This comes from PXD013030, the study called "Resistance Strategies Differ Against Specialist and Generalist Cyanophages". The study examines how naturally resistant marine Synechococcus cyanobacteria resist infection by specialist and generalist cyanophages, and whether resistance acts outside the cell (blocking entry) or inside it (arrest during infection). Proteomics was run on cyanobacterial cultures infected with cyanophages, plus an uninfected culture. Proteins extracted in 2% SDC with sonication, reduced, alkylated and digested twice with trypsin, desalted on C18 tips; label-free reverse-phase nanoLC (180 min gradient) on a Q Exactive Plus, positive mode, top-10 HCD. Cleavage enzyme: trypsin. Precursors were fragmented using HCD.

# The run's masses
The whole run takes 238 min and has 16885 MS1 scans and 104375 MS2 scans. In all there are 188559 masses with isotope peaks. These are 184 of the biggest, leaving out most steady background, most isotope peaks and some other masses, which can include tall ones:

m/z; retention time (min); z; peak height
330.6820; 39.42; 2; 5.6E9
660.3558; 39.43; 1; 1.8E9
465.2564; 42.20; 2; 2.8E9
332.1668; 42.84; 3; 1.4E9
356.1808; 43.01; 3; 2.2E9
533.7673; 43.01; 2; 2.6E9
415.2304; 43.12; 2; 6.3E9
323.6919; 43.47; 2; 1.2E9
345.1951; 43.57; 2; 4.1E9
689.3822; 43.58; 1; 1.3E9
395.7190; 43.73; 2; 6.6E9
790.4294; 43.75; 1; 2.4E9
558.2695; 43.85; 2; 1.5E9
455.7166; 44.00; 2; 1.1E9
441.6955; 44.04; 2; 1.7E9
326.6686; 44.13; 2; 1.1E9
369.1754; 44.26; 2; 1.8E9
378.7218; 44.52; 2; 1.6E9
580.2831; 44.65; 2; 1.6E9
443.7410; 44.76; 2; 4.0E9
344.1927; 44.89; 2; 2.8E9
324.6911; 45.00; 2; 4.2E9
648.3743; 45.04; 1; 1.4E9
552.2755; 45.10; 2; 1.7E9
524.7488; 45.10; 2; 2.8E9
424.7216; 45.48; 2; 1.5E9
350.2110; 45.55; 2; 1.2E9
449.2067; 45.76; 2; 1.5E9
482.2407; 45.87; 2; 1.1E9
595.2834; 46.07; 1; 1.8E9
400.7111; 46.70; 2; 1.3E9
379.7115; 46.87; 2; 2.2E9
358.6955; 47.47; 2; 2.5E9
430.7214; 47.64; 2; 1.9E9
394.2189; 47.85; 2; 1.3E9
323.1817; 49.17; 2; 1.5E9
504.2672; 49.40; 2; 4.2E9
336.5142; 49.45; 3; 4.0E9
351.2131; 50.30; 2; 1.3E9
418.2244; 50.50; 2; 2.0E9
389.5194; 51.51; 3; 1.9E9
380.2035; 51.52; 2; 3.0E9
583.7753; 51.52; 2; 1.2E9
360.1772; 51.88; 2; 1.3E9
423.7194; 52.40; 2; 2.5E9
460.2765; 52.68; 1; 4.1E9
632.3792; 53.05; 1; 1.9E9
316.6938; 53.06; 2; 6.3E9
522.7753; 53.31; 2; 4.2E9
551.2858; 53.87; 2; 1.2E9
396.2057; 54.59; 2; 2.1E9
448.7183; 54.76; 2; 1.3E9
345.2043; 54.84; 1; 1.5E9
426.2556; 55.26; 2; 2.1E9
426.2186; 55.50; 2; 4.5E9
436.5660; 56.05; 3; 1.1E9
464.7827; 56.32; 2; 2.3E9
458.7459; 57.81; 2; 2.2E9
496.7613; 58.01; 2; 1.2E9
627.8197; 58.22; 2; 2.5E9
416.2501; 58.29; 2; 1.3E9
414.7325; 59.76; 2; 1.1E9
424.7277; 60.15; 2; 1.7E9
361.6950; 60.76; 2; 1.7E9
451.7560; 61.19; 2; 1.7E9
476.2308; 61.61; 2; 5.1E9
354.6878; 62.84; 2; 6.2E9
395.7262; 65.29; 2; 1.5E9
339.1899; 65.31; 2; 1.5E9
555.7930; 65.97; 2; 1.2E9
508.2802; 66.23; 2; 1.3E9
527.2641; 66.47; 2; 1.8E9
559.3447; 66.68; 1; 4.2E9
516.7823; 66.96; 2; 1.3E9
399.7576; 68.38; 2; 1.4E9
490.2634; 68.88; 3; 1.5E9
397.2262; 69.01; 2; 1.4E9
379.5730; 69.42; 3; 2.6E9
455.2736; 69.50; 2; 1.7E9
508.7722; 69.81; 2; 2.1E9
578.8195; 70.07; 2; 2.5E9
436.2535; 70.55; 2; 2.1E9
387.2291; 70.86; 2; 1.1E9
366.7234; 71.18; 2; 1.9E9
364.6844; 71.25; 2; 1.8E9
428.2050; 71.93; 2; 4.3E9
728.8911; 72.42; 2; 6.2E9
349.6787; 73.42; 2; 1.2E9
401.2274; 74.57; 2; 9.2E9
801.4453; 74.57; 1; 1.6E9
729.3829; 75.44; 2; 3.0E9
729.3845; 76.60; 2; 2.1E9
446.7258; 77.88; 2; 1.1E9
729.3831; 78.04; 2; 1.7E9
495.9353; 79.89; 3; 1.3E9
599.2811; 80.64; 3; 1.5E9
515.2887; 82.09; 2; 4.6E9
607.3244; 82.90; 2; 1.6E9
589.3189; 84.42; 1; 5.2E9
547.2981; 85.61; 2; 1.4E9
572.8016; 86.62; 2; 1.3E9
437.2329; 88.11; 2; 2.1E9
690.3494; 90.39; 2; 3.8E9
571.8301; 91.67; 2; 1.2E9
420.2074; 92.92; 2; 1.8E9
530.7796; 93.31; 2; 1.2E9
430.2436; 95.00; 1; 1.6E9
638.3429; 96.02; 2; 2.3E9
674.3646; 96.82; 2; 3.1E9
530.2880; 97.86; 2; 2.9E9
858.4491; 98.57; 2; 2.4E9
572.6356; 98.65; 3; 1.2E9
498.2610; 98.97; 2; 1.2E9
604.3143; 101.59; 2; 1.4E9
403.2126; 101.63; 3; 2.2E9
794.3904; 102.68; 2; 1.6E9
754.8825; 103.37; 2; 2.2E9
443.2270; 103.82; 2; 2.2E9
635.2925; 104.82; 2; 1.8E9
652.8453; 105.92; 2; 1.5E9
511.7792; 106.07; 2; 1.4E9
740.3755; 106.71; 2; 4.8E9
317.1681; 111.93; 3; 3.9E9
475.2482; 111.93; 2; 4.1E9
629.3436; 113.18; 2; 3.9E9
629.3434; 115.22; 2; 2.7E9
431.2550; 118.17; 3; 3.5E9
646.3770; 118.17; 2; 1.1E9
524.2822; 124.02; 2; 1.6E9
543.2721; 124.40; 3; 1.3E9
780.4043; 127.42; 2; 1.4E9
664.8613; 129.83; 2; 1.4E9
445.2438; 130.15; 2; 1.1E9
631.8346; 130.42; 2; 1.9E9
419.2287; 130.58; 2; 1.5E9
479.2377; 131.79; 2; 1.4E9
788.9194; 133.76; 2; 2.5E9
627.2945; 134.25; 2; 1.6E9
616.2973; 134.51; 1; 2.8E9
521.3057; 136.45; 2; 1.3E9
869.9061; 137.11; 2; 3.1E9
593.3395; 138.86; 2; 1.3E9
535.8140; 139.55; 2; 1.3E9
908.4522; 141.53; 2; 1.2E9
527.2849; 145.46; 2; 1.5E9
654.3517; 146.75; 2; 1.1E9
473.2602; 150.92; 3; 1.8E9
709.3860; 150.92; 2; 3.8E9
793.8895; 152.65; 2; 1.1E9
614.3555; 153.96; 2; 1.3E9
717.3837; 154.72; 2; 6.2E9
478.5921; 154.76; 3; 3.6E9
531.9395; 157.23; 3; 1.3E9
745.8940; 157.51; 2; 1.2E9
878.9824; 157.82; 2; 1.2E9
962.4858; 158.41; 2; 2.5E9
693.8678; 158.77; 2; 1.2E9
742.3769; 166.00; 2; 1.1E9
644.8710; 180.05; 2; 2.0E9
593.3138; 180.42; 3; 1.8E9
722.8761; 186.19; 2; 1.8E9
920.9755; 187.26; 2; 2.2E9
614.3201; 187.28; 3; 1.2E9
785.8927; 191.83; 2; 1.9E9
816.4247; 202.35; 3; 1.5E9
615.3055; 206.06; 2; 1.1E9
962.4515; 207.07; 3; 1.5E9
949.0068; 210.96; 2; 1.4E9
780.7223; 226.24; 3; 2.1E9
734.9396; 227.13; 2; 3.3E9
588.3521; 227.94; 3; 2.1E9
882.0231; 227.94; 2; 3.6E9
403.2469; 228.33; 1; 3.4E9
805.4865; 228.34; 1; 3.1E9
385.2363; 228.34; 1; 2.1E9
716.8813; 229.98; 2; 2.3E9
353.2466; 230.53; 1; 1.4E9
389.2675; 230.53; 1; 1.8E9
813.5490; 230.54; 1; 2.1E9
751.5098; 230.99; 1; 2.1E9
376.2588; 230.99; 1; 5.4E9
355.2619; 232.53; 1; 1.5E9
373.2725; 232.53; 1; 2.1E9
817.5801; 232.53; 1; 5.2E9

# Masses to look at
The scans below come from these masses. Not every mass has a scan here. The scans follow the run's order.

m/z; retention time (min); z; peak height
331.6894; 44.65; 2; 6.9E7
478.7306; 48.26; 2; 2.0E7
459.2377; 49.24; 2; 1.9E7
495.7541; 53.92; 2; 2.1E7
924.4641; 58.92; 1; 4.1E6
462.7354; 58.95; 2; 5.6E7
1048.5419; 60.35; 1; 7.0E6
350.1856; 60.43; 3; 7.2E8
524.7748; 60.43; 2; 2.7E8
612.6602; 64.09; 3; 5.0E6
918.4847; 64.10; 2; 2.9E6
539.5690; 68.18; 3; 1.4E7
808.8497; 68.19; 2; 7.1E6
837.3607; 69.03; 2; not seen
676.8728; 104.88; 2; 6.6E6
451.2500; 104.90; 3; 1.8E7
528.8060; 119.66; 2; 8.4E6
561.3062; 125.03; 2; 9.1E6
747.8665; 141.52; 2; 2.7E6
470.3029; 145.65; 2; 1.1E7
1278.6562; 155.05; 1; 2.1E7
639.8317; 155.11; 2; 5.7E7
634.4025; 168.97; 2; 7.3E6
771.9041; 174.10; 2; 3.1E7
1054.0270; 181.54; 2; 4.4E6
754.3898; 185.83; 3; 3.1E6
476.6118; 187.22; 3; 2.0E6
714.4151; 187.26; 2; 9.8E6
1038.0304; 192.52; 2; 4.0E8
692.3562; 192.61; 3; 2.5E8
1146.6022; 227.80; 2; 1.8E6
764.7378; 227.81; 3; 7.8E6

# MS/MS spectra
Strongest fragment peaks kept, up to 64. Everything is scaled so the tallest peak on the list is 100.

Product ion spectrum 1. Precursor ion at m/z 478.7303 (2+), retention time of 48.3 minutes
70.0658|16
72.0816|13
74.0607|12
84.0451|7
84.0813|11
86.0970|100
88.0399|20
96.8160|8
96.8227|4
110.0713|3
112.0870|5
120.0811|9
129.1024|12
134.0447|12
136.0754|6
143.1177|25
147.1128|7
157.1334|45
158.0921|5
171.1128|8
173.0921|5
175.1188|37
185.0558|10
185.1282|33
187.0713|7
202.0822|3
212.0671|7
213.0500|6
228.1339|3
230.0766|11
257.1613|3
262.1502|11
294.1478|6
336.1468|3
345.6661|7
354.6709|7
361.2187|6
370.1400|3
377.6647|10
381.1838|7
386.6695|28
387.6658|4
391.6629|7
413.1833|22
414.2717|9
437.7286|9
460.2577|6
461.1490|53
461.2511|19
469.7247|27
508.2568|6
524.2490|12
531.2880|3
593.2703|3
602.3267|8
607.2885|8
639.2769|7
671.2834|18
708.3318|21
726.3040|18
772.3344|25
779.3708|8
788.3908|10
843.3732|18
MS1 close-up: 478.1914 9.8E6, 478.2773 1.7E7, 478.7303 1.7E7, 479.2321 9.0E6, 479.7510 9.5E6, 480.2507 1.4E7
Peak assignments: 86.0970: immonium L/I, 157.1334: a2, 175.1188: y1, 185.1282: b2, 386.6695: y6 2+, 469.7247: prec-H2O 2+, 772.3344: y6, 413.1833: y7-H2O 2+, 708.3318: y6-CH4SO, 671.2834: y5, 843.3732: y7, 72.0816: immonium V, 524.2490: y4, 74.0607: immonium T, 262.1502: y2, 377.6647: y6-H2O 2+, 779.3708: y7-CH4SO, 607.2885: y5-CH4SO, 354.6709: y6-CH4SO 2+, 361.2187: y3, 158.0921: y1-NH3, 173.0921: internal-AT, 112.0870: immonium R-NH3, 336.1468: y5 2+
Plausible peptides:
  LATM[+15.9949]M[+31.9898]VSR: 90%

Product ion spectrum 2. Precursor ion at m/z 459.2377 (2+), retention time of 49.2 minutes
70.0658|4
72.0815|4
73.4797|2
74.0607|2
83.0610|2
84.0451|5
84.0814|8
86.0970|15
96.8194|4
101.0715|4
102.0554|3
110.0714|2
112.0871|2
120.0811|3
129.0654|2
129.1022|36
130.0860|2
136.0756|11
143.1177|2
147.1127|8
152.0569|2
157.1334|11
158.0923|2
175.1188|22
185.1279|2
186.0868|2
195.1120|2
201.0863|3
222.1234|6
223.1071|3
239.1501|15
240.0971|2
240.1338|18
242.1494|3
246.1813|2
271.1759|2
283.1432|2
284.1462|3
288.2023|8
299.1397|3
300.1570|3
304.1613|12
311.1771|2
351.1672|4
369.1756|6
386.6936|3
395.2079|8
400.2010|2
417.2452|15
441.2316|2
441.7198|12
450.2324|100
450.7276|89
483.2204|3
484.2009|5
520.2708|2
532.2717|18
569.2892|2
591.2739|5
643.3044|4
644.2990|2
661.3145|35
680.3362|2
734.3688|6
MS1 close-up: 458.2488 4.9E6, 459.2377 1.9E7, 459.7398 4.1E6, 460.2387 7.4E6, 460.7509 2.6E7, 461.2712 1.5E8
Peak assignments: 450.2324: prec-H2O 2+, 450.7276: prec-NH3 2+, 661.3145: y5, 175.1188: y1, 240.1338: b2-NH3, 532.2717: y4, 86.0970: immonium L/I, 239.1501: b2-H2O, 417.2452: y3, 304.1613: y2, 395.2079: y6 2+, 84.0814: immonium K-NH3, 369.1756: b3-NH3, 484.2009: b4-NH3, 84.0451: immonium E-H2O, 643.3044: y5-H2O, 101.0715: a1, 483.2204: b4-H2O, 386.6936: y6-NH3 2+, 102.0554: immonium E, 158.0923: y1-NH3, 112.0871: immonium R-NH3
Plausible peptides:
  QKEDIER: 99%

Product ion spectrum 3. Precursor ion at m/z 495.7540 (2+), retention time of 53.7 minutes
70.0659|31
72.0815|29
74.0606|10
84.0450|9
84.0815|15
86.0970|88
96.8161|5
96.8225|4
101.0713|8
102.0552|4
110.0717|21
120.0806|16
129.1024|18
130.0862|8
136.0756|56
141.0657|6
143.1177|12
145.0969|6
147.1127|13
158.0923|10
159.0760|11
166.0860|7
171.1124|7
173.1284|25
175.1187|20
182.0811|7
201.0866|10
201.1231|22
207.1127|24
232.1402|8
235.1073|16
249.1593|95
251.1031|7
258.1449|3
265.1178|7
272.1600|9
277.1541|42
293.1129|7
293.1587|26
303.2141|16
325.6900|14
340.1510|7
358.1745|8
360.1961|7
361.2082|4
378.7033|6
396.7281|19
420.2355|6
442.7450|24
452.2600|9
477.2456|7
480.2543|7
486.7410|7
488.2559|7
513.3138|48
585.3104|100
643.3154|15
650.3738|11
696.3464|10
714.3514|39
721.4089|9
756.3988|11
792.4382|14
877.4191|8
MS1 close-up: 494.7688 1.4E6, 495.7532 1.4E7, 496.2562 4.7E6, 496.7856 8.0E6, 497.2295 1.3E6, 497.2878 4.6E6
Peak assignments: 585.3104: y5, 249.1593: a2, 86.0970: immonium L/I, 136.0756: immonium Y, 277.1541: b2, 714.3514: y6, 70.0659: immonium P, 293.1587: y5 2+, 175.1187: y1, 158.0923: y1-NH3, 696.3464: y6-H2O, 84.0450: immonium E-H2O, 232.1402: y2, 101.0713: immonium Q, 877.4191: y7, 360.1961: y3, 488.2559: y4, 293.1129: internal-YE, 265.1178: internal-YE-CO, 102.0552: immonium E
Plausible peptides:
  LYEPQQGR: 99%

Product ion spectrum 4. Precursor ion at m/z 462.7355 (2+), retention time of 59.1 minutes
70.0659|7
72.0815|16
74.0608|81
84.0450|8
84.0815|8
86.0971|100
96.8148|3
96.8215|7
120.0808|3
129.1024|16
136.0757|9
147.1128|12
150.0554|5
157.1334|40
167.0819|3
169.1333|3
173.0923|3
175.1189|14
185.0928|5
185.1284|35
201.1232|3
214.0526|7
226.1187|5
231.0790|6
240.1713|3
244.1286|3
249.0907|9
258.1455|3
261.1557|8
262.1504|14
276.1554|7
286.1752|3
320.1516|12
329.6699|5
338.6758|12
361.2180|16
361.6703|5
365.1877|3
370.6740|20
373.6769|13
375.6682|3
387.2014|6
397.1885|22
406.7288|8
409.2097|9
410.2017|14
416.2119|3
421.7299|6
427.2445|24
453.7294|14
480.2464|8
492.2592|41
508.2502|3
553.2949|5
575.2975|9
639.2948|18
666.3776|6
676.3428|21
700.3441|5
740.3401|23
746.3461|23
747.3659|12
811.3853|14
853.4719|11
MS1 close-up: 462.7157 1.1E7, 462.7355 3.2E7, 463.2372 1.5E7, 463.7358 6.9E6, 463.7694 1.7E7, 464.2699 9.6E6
Compared with scan 1, this peptide measures about 31.99 Da lighter. Recurring here: that scan's b2, y1, y2 and y3. Shifted by that mass, divided by the ion's charge: that scan's y4 to 492.2592, y5 to 639.2948, y5 2+ to 320.1516, y6 to 740.3401, y6 2+ to 370.6740.
Peak assignments: 86.0971: immonium L/I, 74.0608: immonium T, 492.2592: y4, 157.1334: a2, 185.1284: b2, 740.3401: y6, 397.1885: y7-H2O 2+, 676.3428: y6-CH4SO, 370.6740: y6 2+, 639.2948: y5, 361.2180: y3, 72.0815: immonium V, 262.1504: y2, 453.7294: prec-H2O 2+, 175.1189: y1, 811.3853: y7, 338.6758: y6-CH4SO 2+, 320.1516: y5 2+, 575.2975: y5-CH4SO, 249.0907: internal-TM[+15.9949], 231.0790: internal-TM[+15.9949]-H2O, 361.6703: y6-H2O 2+, 286.1752: b3, 173.0923: internal-AT
Plausible peptides:
  LATM[+15.9949]MVSR: 98%

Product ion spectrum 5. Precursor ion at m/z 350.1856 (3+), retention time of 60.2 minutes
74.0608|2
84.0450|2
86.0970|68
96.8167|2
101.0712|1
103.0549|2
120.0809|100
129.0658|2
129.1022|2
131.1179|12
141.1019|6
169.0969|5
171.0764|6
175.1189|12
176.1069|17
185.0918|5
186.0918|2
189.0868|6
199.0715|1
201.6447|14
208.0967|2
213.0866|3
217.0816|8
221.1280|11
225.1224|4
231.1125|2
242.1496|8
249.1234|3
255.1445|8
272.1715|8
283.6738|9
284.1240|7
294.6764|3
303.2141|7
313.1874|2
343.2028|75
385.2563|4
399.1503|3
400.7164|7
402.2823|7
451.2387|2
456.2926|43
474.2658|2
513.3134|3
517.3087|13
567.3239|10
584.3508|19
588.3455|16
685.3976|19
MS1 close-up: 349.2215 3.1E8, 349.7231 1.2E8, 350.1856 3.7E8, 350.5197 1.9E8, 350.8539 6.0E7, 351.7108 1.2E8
Peak assignments: 120.0809: immonium F, 343.2028: y6 2+, 685.3976: y6, 588.3455: y5, 201.6447: y3 2+, 517.3087: y4, 175.1189: y1, 221.1280: a2, 217.0816: internal-TD, 402.2823: y3, 400.7164: y7 2+, 284.1240: internal-DPA, 303.2141: y2, 189.0868: internal-TD-CO, 141.1019: internal-PA-CO, 185.0918: internal-DP-CO, 169.0969: internal-PA, 385.2563: y3-NH3, 294.6764: y5 2+, 249.1234: b2, 399.1503: internal-DPAD, 213.0866: internal-DP, 74.0608: immonium T, 451.2387: y8 2+, 231.1125: b2-H2O, 199.0715: internal-TD-H2O
Plausible peptides:
  FTDPADVKR: 99%

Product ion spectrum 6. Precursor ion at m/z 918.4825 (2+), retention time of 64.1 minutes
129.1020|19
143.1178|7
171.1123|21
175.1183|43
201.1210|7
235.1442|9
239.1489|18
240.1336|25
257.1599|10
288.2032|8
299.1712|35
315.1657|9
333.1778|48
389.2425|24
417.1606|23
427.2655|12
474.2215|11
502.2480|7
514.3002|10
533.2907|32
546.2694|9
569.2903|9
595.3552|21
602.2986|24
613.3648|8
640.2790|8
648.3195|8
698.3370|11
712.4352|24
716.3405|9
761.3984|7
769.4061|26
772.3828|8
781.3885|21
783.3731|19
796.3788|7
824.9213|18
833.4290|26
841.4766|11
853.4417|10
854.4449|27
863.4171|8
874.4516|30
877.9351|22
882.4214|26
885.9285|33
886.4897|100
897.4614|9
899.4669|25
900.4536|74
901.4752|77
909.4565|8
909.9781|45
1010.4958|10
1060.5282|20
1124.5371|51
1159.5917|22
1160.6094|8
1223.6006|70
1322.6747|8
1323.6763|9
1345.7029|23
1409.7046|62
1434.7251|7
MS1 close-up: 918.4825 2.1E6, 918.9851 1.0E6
Peak assignments: 886.4897: prec-CH4SO 2+, 1223.6006: y11, 1409.7046: y13, 1124.5371: y10, 909.9781: prec-NH3 2+, 175.1183: y1, 299.1712: b3, 874.4516: y16-NH3 2+, 882.4214: y8, 769.4061: y14 2+, 833.4290: y15 2+, 712.4352: b7, 1345.7029: y13-CH4SO, 781.3885: y7, 171.1123: b2, 595.3552: b6-H2O, 824.9213: y15-NH3 2+, 427.2655: b4, 257.1599: internal-QK, 514.3002: b5, 1010.4958: y9, 1323.6763: y12 iso1, 1322.6747: y12, 288.2032: y2, 613.3648: b6, 143.1178: a2
Plausible peptides:
  AVQKSVVNQTSM[+15.9949]SATIR: 99%

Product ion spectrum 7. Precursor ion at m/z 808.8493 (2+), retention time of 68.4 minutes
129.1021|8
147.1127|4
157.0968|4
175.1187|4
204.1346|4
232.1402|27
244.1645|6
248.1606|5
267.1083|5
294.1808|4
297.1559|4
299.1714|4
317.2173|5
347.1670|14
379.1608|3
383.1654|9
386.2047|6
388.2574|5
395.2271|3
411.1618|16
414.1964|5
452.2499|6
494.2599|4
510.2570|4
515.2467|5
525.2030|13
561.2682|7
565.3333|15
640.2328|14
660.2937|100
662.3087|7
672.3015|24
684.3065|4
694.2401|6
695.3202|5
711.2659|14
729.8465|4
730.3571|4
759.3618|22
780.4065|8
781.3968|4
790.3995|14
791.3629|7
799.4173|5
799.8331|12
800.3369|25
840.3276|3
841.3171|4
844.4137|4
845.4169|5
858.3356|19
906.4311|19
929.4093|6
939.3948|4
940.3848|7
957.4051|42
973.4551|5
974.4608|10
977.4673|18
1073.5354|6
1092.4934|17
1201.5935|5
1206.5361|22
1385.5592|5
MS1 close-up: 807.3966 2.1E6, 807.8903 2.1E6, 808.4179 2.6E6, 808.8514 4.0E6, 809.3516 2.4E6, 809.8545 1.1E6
Peak assignments: 660.2937: y6, 957.4051: b9, 232.1402: y2, 800.3369: prec-NH3 2+, 672.3015: y12 2+, 1206.5361: y11, 759.3618: y7, 906.4311: y8, 858.3356: b8, 977.4673: y9, 1092.4934: y10, 411.1618: b4, 347.1670: y3, 640.2328: b6, 711.2659: b7, 525.2030: b5, 383.1654: a4, 940.3848: b9-NH3, 694.2401: b7-NH3, 929.4093: a9, 1385.5592: b13, 267.1083: internal-EH, 841.3171: b8-NH3, 939.3948: b9-H2O, 175.1187: y1, 840.3276: b8-H2O
Plausible peptides:
  GSEHNDAFVPTDDGR: 99%

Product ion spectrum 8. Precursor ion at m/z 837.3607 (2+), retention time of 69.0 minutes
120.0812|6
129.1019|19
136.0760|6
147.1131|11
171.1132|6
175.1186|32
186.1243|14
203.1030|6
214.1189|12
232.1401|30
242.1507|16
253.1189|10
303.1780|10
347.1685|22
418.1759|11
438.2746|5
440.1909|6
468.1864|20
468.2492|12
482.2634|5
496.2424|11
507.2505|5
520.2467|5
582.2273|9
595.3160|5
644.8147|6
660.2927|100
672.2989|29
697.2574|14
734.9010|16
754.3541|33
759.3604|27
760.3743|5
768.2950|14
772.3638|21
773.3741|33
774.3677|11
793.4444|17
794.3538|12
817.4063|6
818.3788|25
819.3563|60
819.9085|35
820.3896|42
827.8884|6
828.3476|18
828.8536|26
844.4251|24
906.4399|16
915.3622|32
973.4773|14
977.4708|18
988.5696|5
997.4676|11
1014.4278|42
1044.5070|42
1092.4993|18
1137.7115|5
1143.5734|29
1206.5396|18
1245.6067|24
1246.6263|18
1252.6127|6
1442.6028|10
Peak assignments: 660.2927: y6, 1014.4278: b9, 175.1186: y1, 915.3622: b8, 232.1401: y2, 672.2989: y12 2+, 759.3604: y7, 828.8536: prec-NH3 2+, 347.1685: y3, 468.1864: b4, 1092.4993: y10, 977.4708: y9, 1206.5396: y11, 828.3476: prec-H2O 2+, 906.4399: y8, 768.2950: b7, 697.2574: b6, 1442.6028: b13, 582.2273: b5, 120.0812: immonium F, 440.1909: a4
Plausible peptides:
  [+57.0215]-GSEHNDAFVPTDDGR: 30%
  GSE[+57.0215]HNDAFVPTDDGR: 30%
  GSEH[+57.0215]NDAFVPTDDGR: 5%

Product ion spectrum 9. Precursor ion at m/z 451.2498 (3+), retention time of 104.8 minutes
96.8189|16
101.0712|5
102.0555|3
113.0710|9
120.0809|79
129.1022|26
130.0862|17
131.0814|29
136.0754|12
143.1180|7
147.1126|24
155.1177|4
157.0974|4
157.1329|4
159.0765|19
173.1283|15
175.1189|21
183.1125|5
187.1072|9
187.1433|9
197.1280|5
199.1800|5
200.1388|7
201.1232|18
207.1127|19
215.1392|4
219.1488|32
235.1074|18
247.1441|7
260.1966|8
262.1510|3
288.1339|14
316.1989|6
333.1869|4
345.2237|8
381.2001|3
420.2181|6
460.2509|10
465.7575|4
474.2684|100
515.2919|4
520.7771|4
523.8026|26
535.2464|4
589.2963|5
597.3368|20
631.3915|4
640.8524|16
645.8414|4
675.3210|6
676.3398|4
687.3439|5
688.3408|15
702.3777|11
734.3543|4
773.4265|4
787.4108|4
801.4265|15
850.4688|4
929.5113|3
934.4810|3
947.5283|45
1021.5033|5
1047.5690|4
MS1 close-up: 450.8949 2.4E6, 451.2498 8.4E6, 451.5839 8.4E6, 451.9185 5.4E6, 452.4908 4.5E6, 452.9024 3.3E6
Peak assignments: 474.2684: y8 2+, 120.0809: immonium F, 947.5283: y8, 219.1488: internal-FV-CO, 131.0814: a2, 523.8026: y9 2+, 129.1022: y1-H2O, 147.1126: y1, 597.3368: y10 2+, 207.1127: internal-SF-CO, 159.0765: b2, 235.1074: internal-SF, 130.0862: y1-NH3, 640.8524: y11 2+, 688.3408: internal-PYREAA, 288.1339: b3-H2O, 136.0754: immonium Y, 260.1966: y2, 247.1441: internal-FV, 1021.5033: b9, 197.1280: internal-VP, 515.2919: y9-NH3 2+, 850.4688: y7, 465.7575: y8-NH3 2+, 102.0555: immonium E, 929.5113: y8-H2O
Plausible peptides:
  ASFVPYREAALK: 99%

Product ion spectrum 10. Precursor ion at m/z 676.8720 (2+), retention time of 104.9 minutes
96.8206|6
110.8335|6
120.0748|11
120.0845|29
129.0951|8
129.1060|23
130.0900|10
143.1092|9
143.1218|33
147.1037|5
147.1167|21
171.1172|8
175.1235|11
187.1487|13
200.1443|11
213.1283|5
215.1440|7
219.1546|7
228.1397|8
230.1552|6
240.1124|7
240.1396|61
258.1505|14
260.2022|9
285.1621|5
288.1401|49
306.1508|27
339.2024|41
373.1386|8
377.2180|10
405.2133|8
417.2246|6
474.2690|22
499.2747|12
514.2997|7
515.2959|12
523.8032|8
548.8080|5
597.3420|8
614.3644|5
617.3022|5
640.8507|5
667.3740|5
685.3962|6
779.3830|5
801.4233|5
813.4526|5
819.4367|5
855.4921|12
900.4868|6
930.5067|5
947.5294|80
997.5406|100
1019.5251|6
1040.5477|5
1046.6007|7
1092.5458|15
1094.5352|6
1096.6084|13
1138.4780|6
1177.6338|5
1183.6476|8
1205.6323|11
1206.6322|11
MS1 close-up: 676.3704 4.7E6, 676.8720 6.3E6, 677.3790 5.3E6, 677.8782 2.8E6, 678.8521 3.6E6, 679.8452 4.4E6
Peak assignments: 947.5294: y8, 474.2690: y8 2+, 1092.5458: b10, 1206.6322: b11 iso1, 1205.6323: b11, 377.2180: a4, 597.3420: y10 2+, 523.8032: y9 2+, 405.2133: b4, 1046.6007: y9, 417.2246: y7-NH3 2+, 640.8507: y11 2+, 617.3022: internal-PYREA, 1177.6338: a11, 930.5067: y8-NH3
Plausible peptides:
  ASFVPYREAALK via the M+1 peak: 99%

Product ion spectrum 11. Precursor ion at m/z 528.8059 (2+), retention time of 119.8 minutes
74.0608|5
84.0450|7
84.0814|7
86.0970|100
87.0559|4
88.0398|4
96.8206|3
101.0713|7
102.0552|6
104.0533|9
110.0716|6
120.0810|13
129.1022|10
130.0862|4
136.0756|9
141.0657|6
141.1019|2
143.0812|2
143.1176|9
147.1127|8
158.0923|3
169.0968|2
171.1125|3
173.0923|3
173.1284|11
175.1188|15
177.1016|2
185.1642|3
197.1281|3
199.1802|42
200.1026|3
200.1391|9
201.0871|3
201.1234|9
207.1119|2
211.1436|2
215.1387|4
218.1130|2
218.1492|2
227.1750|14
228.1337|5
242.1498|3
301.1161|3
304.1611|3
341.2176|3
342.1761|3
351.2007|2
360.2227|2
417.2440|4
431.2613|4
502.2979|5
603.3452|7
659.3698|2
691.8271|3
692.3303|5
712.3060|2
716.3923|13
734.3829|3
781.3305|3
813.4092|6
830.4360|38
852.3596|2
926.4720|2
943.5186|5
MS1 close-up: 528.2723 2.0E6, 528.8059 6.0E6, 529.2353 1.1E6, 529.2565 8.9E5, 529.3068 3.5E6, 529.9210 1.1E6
Peak assignments: 86.0970: immonium L/I, 199.1802: a2, 830.4360: y7, 175.1188: y1, 227.1750: b2, 716.3923: y6, 200.1391: internal-LN-CO, 84.0450: immonium E-H2O, 102.0552: immonium E, 813.4092: y7-NH3, 228.1337: internal-LN, 943.5186: y8, 87.0559: immonium N, 417.2440: y3, 301.1161: internal-NGE, 304.1611: y2, 341.2176: b3, 158.0923: y1-NH3, 659.3698: y5
Plausible peptides:
  LLNGELLER: 99%

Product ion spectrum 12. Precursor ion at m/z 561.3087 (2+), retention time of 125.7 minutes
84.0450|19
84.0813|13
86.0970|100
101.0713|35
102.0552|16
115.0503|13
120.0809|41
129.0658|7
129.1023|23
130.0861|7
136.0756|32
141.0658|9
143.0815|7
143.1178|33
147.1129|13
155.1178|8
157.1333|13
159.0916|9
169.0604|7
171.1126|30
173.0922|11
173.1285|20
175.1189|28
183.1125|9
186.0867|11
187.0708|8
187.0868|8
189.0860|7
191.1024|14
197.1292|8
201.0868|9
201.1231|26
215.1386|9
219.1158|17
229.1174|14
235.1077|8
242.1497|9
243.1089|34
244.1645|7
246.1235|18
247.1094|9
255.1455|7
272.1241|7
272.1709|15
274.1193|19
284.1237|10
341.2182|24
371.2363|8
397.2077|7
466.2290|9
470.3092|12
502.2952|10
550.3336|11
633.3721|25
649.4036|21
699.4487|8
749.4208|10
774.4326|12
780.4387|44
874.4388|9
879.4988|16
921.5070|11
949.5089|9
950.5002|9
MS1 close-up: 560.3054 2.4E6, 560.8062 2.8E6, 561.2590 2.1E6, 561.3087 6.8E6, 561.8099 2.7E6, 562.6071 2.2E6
Peak assignments: 780.4387: y6, 120.0809: immonium F, 101.0713: immonium Q, 243.1089: b3, 136.0756: immonium Y, 175.1189: y1, 633.3721: y5, 84.0450: immonium Q-NH3, 879.4988: y7, 272.1709: y2, 115.0503: b2, 470.3092: y4, 371.2363: y3, 255.1455: y2-NH3
Plausible peptides:
  GGQVFYVVPR: 99%

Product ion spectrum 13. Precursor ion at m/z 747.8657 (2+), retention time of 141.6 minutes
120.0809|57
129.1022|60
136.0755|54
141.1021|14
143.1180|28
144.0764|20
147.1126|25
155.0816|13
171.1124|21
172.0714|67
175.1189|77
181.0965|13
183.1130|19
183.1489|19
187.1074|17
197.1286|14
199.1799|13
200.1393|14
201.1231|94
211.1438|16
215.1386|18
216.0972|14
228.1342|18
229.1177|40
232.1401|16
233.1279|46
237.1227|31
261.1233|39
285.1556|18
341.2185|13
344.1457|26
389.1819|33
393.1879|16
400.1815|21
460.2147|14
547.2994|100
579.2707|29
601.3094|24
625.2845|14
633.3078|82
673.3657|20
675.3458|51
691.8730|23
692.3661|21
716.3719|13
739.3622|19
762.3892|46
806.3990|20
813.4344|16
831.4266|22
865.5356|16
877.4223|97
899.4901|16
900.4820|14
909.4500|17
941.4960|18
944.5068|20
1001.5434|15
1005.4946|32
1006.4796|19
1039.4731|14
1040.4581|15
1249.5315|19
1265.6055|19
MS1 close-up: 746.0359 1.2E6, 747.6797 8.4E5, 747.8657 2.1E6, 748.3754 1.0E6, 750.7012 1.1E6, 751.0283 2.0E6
Peak assignments: 877.4223: y7, 201.1231: a2, 633.3078: y10 2+, 175.1189: y1, 136.0755: immonium Y, 229.1177: b2, 389.1819: internal-PYQ, 1005.4946: y8, 579.2707: y4, 601.3094: y10-CH4SO 2+, 806.3990: y6, 1265.6055: y10, 941.4960: y8-CH4SO, 393.1879: y3, 813.4344: y7-CH4SO
Plausible peptides:
  EVPYQANIWAM[+15.9949]R via the M+1 peak: 95%

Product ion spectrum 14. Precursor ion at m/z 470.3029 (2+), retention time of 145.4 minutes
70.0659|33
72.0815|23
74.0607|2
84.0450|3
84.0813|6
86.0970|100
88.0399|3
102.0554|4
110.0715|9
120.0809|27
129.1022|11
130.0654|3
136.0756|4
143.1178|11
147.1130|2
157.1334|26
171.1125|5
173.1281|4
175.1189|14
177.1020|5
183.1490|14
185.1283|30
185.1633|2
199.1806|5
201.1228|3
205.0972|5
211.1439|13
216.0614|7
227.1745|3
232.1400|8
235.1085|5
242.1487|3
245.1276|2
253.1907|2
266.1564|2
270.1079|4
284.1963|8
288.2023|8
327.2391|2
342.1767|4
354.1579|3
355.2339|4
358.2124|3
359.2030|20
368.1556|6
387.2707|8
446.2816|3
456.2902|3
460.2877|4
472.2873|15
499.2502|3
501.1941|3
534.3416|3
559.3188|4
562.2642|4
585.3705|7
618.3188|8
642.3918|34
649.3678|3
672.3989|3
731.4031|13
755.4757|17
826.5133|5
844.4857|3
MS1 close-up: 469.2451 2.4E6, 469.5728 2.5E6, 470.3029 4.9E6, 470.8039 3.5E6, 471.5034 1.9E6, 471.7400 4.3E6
Peak assignments: 86.0970: immonium L/I, 642.3918: y6, 70.0659: immonium P, 185.1283: b2, 157.1334: a2, 359.2030: y3, 755.4757: y7, 472.2873: y4, 183.1490: internal-LP-CO, 175.1189: y1, 211.1439: internal-LP, 143.1178: internal-LG-CO, 284.1963: internal-LGL, 585.3705: y5, 171.1125: internal-LG, 826.5133: y8, 199.1806: internal-LL-CO, 342.1767: y3-NH3, 355.2339: b4, 242.1487: internal-ALG, 227.1745: internal-LL, 327.2391: a4
Plausible peptides:
  LALGLLPSR: 99%

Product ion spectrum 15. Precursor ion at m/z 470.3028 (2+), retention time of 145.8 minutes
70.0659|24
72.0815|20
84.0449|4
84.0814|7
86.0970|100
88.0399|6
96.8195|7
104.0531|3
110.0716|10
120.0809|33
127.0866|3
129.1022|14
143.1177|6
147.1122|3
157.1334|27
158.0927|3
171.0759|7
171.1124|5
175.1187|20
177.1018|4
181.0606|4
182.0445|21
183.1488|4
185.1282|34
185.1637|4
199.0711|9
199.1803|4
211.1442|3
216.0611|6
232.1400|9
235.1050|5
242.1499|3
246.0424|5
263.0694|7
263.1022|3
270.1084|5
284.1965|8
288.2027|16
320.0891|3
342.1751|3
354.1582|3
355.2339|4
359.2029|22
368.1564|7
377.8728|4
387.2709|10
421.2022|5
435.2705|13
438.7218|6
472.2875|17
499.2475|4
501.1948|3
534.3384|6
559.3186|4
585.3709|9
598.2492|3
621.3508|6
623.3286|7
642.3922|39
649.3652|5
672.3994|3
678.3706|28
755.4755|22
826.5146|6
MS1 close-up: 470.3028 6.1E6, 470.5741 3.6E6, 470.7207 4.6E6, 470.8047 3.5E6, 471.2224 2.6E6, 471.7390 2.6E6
The same precursor as scan 14 and at about the same time. The peaks in common include that scan's b4, y1, y3, y4, y5, y6, y7 and y8.
Peak assignments: 86.0970: immonium L/I, 642.3922: y6, 185.1282: b2, 157.1334: a2, 70.0659: immonium P, 755.4755: y7, 359.2029: y3, 175.1187: y1, 472.2875: y4, 585.3709: y5, 284.1965: internal-LGL, 826.5146: y8, 143.1177: internal-LG-CO, 171.1124: internal-LG, 183.1488: internal-LP-CO, 355.2339: b4, 242.1499: internal-ALG, 211.1442: internal-LP, 342.1751: y3-NH3, 158.0927: y1-NH3
Plausible peptides:
  LALGLLPSR: 99%
Further peaks fit a co-eluting peptide: DM[+15.9949]GWFLR (2+), giving 263.0694: b2, 288.2027: y2, 320.0891: b3, 435.2705: y3, 621.3508: y4, 678.3706: y5

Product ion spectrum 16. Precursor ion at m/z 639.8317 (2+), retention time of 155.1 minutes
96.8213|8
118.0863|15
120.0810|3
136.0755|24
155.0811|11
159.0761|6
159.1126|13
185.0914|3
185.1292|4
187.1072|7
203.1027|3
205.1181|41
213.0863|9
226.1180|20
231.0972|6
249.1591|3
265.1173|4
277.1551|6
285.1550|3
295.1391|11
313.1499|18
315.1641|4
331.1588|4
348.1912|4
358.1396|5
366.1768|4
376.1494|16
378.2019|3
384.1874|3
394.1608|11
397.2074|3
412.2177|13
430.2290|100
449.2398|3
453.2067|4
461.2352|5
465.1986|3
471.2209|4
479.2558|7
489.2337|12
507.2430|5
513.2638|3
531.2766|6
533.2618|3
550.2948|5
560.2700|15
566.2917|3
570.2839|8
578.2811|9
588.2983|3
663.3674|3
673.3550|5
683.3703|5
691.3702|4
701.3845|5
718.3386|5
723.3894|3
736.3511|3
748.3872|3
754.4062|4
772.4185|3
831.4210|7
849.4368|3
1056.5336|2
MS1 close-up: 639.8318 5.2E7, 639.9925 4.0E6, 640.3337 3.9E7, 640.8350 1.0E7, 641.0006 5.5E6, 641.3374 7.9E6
Peak assignments: 430.2290: y5, 205.1181: y2, 136.0755: immonium Y, 226.1180: internal-PGA, 313.1499: internal-GTPG, 376.1494: b3-H2O, 118.0863: y1, 560.2700: b5-H2O, 412.2177: y5-H2O, 489.2337: b4-H2O, 394.1608: b3, 155.0811: internal-PG, 213.0863: b2-H2O, 578.2811: b5, 570.2839: y7-H2O, 831.4210: b8-H2O, 187.1072: y2-H2O, 231.0972: b2, 159.0761: internal-GT, 531.2766: y6, 277.1551: internal-YL, 507.2430: b4, 673.3550: b6-H2O, 701.3845: y8, 683.3703: y8-H2O, 265.1173: internal-TY, 315.1641: y4-H2O, 691.3702: b6, 185.1292: internal-LA, 348.1912: internal-YLA, 754.4062: y9-H2O, 849.4368: b8, 249.1591: internal-YL-CO, 378.2019: internal-TYL, 203.1027: a2, 449.2398: internal-TYLA, 588.2983: y7, 663.3674: a6, 513.2638: y6-H2O, 772.4185: y9, 748.3872: b7, 1056.5336: b11-H2O
Plausible peptides:
  ETYLALGTPGASV: 99%

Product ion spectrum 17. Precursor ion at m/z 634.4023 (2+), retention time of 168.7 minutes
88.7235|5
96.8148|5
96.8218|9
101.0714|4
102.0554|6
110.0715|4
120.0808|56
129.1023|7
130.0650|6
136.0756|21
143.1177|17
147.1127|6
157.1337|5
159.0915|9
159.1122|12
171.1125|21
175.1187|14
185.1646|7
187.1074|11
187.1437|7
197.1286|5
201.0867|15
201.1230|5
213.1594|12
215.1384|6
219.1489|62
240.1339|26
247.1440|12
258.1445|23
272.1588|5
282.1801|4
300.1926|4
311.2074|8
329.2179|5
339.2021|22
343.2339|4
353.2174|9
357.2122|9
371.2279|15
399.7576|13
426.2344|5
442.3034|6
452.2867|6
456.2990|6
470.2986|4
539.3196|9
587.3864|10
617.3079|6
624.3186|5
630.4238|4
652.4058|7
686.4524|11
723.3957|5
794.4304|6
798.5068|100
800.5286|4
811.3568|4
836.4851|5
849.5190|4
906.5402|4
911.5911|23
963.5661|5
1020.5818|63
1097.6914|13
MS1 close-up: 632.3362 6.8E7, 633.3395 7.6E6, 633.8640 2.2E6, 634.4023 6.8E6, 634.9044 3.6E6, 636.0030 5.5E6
Peak assignments: 798.5068: y8, 240.1339: b3-H2O, 258.1445: b3, 911.5911: y9, 339.2021: b4-H2O, 171.1125: b2, 143.1177: a2, 371.2279: internal-ASVL, 399.7576: y8 2+, 1097.6914: y11, 539.3196: internal-PASGLL, 357.2122: b4, 129.1023: y1-H2O, 452.2867: b5-H2O, 147.1127: y1, 442.3034: a5, 456.2990: y9 2+, 329.2179: a4, 426.2344: internal-PASGL, 470.2986: b5, 630.4238: y6, 282.1801: internal-LPA, 300.1926: internal-SVL
Plausible peptides:
  VASVLPASGLLLK: 99%

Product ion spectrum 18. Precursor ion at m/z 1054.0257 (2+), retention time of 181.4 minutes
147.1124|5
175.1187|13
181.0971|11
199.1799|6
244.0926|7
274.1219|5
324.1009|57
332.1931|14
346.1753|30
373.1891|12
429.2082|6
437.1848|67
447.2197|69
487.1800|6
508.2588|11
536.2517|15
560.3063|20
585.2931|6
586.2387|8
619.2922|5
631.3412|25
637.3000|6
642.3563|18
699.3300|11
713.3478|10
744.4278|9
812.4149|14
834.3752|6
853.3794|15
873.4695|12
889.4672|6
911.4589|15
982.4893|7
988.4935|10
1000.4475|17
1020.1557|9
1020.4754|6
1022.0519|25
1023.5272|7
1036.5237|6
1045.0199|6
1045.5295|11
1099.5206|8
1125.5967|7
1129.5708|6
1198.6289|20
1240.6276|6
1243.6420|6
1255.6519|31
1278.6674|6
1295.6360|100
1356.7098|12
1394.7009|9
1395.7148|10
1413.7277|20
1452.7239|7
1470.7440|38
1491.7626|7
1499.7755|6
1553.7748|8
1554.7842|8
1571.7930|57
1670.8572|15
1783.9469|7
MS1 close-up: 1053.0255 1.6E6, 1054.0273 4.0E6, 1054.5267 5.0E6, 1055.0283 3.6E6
Peak assignments: 1295.6360: y12, 1000.4475: y9, 853.3794: y8, 812.4149: b7, 175.1187: y1, 1045.5295: prec-H2O 2+ iso1, 1395.7148: y13 iso1, 713.3478: b6, 1394.7009: y13, 1099.5206: y10, 585.2931: b5, 1045.0199: prec-H2O 2+, 199.1799: a2, 487.1800: internal-DQDQ
Plausible peptides:
  LIDQDQVPVVFGGW[+31.9898]TSASR: 35%

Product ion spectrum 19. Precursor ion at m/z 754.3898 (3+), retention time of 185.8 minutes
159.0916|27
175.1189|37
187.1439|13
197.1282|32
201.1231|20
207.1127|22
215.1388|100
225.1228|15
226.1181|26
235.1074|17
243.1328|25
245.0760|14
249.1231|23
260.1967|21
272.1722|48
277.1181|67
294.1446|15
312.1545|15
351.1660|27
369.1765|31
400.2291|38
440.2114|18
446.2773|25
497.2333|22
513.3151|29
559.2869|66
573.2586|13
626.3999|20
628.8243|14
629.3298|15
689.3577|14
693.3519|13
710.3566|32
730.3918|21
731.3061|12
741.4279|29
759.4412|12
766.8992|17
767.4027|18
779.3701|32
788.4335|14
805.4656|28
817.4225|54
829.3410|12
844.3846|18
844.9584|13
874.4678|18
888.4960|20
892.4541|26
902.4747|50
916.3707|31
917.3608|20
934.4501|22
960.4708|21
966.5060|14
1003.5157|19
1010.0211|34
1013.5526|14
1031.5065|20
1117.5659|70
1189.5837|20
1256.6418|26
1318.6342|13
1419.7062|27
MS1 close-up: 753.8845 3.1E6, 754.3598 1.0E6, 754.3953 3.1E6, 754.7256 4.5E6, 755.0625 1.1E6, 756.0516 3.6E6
Peak assignments: 215.1388: a2, 817.4225: y14 2+, 902.4747: y16 2+, 1010.0211: y19 2+, 710.3566: y12 2+, 369.1765: b4-H2O, 805.4656: y6, 1419.7062: y12, 159.0916: immonium W, 1256.6418: y11, 446.2773: y3, 243.1328: b2, 497.2333: b6-H2O, 260.1967: y2, 767.4027: y13 2+ iso1, 440.2114: b5-H2O, 766.8992: y13 2+, 225.1228: b2-H2O, 629.3298: y11 2+ iso1, 312.1545: b3-H2O, 966.5060: y18 2+, 628.8243: y11 2+, 788.4335: y6-NH3, 1013.5526: y8
Plausible peptides:
  ELSGAGLTIYGGEHAPYVWIK: 99%

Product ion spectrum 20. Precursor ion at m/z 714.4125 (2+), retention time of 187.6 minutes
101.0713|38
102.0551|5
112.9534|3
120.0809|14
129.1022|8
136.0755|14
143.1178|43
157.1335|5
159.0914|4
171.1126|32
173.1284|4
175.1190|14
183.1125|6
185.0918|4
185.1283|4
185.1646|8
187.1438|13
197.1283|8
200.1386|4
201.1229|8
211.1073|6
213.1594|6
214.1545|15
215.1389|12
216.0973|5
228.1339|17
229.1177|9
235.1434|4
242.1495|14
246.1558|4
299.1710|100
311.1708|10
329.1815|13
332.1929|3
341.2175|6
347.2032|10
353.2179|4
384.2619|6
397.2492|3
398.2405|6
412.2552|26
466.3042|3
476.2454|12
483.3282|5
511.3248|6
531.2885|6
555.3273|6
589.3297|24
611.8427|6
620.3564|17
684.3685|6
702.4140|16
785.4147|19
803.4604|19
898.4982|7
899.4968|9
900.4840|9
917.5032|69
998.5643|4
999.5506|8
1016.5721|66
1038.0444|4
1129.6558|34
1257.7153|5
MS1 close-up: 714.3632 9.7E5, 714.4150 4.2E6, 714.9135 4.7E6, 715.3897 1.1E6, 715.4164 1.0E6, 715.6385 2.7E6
Peak assignments: 299.1710: b3, 917.5032: y8, 1016.5721: y9, 143.1178: a2, 101.0713: immonium Q, 1129.6558: y10, 171.1126: b2, 412.2552: b4, 589.3297: y5, 803.4604: y7, 620.3564: y11-H2O 2+, 702.4140: y6, 214.1545: internal-IQ-CO, 242.1495: internal-IQ, 175.1190: y1, 187.1438: internal-TI-CO, 329.1815: internal-NTI, 476.2454: y4, 215.1389: internal-TI, 311.1708: internal-NTI-H2O, 347.2032: y3, 900.4840: y8-NH3, 899.4968: y8-H2O, 999.5506: y9-NH3, 197.1283: internal-TI-H2O, 185.1646: internal-IV-CO, 213.1594: internal-IV, 511.3248: b5, 384.2619: a4, 341.2175: internal-QIV, 216.0973: internal-NT, 483.3282: a5, 102.0551: immonium E, 1257.7153: y11, 998.5643: y9-H2O, 246.1558: y2
Plausible peptides:
  GIQIVNTIIETAR: 99%

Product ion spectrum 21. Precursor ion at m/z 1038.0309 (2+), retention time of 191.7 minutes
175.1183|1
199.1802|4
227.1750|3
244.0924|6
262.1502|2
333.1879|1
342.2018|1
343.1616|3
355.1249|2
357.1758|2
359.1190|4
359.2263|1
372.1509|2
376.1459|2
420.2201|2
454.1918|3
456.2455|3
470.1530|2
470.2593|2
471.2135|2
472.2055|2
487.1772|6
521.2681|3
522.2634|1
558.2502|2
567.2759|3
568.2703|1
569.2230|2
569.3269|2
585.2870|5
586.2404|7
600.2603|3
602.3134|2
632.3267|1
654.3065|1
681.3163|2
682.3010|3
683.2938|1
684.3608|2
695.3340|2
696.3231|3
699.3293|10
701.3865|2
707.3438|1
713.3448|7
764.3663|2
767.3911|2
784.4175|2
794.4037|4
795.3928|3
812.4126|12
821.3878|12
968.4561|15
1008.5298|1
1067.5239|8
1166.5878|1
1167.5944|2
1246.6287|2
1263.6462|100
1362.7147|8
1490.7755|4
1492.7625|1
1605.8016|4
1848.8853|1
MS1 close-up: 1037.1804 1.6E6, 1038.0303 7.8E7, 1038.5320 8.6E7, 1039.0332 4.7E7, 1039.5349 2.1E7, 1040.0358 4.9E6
Peak assignments: 1263.6462: y12, 968.4561: y9, 812.4126: b7, 821.3878: y8, 1362.7147: y13, 1067.5239: y10, 713.3448: b6, 244.0924: internal-DQ, 487.1772: internal-DQDQ, 585.2870: b5, 359.1190: internal-DQD, 794.4037: b7-H2O, 199.1802: a2, 1605.8016: y15, 1490.7755: y14, 521.2681: y5, 795.3928: b7-NH3, 227.1750: b2, 567.2759: b5-H2O, 343.1616: internal-DQV, 696.3231: b6-NH3, 470.2593: b4, 784.4175: a7, 764.3663: y7, 420.2201: y4, 372.1509: internal-QDQ, 357.1758: internal-IDQ, 695.3340: b6-H2O, 472.2055: internal-IDQD, 1246.6287: y12-NH3, 262.1502: y2, 1167.5944: y11 iso1, 342.2018: b3, 1166.5878: y11, 175.1183: y1, 1848.8853: y17, 1008.5298: b9, 707.3438: y6, 333.1879: y3, 632.3267: y12 2+
Plausible peptides:
  LIDQDQVPVVFGGWTSASR: 99%

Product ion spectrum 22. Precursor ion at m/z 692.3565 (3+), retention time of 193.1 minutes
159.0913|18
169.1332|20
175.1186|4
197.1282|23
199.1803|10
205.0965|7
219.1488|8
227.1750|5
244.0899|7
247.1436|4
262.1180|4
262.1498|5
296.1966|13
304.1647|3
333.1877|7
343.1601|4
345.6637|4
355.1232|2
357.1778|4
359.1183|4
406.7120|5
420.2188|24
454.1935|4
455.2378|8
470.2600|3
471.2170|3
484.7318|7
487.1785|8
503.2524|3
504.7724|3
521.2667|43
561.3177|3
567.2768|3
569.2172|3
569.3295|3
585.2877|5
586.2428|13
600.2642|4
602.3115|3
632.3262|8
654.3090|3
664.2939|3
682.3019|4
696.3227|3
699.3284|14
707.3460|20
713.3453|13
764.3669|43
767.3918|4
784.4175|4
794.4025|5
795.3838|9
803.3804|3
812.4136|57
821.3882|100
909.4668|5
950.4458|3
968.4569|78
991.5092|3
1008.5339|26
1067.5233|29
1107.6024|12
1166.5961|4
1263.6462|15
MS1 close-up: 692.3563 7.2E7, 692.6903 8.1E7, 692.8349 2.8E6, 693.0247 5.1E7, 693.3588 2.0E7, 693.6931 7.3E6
The same neutral mass as scan 21, in a different charge state. Recurring here: that scan's y6, y7, y8, y9, y10, y11, y12 and y12 2+.
Peak assignments: 821.3882: y8, 968.4569: y9, 812.4136: b7, 521.2667: y5, 764.3669: y7, 1067.5233: y10, 1008.5339: b9, 420.2188: y4, 197.1282: internal-VP, 169.1332: internal-VP-CO, 707.3460: y6, 159.0913: immonium W, 1263.6462: y12, 713.3453: b6, 296.1966: internal-VPV, 1107.6024: b10, 199.1803: a2, 795.3838: b7-NH3, 219.1488: internal-VF-CO, 487.1785: internal-DQDQ, 632.3262: y12 2+, 205.0965: internal-FG, 484.7318: y9 2+, 333.1877: y3, 244.0899: internal-DQ, 794.4025: b7-H2O, 585.2877: b5, 909.4668: b8, 227.1750: b2, 262.1498: y2, 357.1778: internal-IDQ, 343.1601: internal-DQV, 1166.5961: y11, 262.1180: internal-FGG, 345.6637: y6-NH3 2+, 247.1436: internal-VF, 175.1186: y1, 359.1183: internal-DQD, 784.4175: a7, 567.2768: b5-H2O, 803.3804: y8-H2O, 470.2600: b4, 696.3227: b6-NH3, 471.2170: internal-QDQV, 950.4458: y9-H2O, 991.5092: b9-NH3, 304.1647: internal-VFG, 503.2524: y5-H2O
Plausible peptides:
  LIDQDQVPVVFGGWTSASR: 99%

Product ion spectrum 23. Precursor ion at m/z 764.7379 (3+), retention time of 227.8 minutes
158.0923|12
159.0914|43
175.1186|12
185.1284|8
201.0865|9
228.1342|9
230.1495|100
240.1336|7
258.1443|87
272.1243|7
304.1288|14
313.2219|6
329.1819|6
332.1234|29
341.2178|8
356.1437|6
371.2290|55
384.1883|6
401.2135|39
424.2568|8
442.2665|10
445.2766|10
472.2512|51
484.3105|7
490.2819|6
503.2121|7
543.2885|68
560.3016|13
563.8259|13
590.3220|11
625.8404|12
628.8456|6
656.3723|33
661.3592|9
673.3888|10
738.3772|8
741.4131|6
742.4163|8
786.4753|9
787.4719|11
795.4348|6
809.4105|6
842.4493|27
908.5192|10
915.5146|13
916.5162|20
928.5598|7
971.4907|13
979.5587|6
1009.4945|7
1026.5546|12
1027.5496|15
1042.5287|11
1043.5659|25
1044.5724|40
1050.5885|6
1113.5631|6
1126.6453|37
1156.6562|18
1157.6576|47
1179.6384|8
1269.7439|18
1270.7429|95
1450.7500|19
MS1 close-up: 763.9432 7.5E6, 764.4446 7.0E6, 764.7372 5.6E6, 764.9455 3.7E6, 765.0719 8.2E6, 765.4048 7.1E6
Peak assignments: 543.2885: y5, 472.2512: y4, 159.0914: immonium W, 401.2135: y3, 656.3723: y6, 842.4493: y7, 1450.7500: b15, 971.4907: y8, 175.1186: y1, 158.0923: y1-NH3, 1042.5287: y9, 442.2665: b5, 908.5192: b9, 228.1342: b3, 424.2568: b5-H2O, 1179.6384: b12, 341.2178: b4, 272.1243: internal-AAE, 240.1336: internal-AAP, 313.2219: a4, 1050.5885: b11, 1113.5631: y10, 979.5587: b10, 795.4348: b8, 384.1883: y3-NH3
Plausible peptides:
  VGAITPQQIAAEAAEWLAAPER: 99%

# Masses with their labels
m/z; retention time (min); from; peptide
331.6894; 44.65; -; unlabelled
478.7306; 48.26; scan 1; LATM[+15.9949]M[+31.9898]VSR
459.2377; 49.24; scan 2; QKEDIER
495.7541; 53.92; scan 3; LYEPQQGR
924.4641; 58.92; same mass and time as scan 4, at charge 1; LATM[+15.9949]MVSR
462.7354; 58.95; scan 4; LATM[+15.9949]MVSR
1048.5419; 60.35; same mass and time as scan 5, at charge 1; FTDPADVKR
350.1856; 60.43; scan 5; FTDPADVKR
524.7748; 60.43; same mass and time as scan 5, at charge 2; FTDPADVKR
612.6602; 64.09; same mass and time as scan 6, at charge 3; AVQKSVVNQTSM[+15.9949]SATIR
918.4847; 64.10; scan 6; AVQKSVVNQTSM[+15.9949]SATIR
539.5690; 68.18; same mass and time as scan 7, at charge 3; GSEHNDAFVPTDDGR
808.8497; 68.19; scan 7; GSEHNDAFVPTDDGR
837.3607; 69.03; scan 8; [+57.0215]-GSEHNDAFVPTDDGR (only a guess)
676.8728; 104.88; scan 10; ASFVPYREAALK via the M+1 peak
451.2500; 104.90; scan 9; ASFVPYREAALK
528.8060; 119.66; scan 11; LLNGELLER
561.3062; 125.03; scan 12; GGQVFYVVPR
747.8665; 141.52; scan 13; EVPYQANIWAM[+15.9949]R via the M+1 peak
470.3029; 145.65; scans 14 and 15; LALGLLPSR
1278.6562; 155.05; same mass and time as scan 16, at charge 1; ETYLALGTPGASV
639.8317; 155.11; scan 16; ETYLALGTPGASV
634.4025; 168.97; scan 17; VASVLPASGLLLK
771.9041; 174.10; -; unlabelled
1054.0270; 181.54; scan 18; LIDQDQVPVVFGGW[+31.9898]TSASR (only a guess)
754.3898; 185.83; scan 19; ELSGAGLTIYGGEHAPYVWIK
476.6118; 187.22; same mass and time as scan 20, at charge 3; GIQIVNTIIETAR
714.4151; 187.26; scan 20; GIQIVNTIIETAR
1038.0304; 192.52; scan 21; LIDQDQVPVVFGGWTSASR
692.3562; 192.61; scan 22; LIDQDQVPVVFGGWTSASR
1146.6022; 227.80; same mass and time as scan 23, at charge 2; VGAITPQQIAAEAAEWLAAPER
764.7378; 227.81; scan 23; VGAITPQQIAAEAAEWLAAPER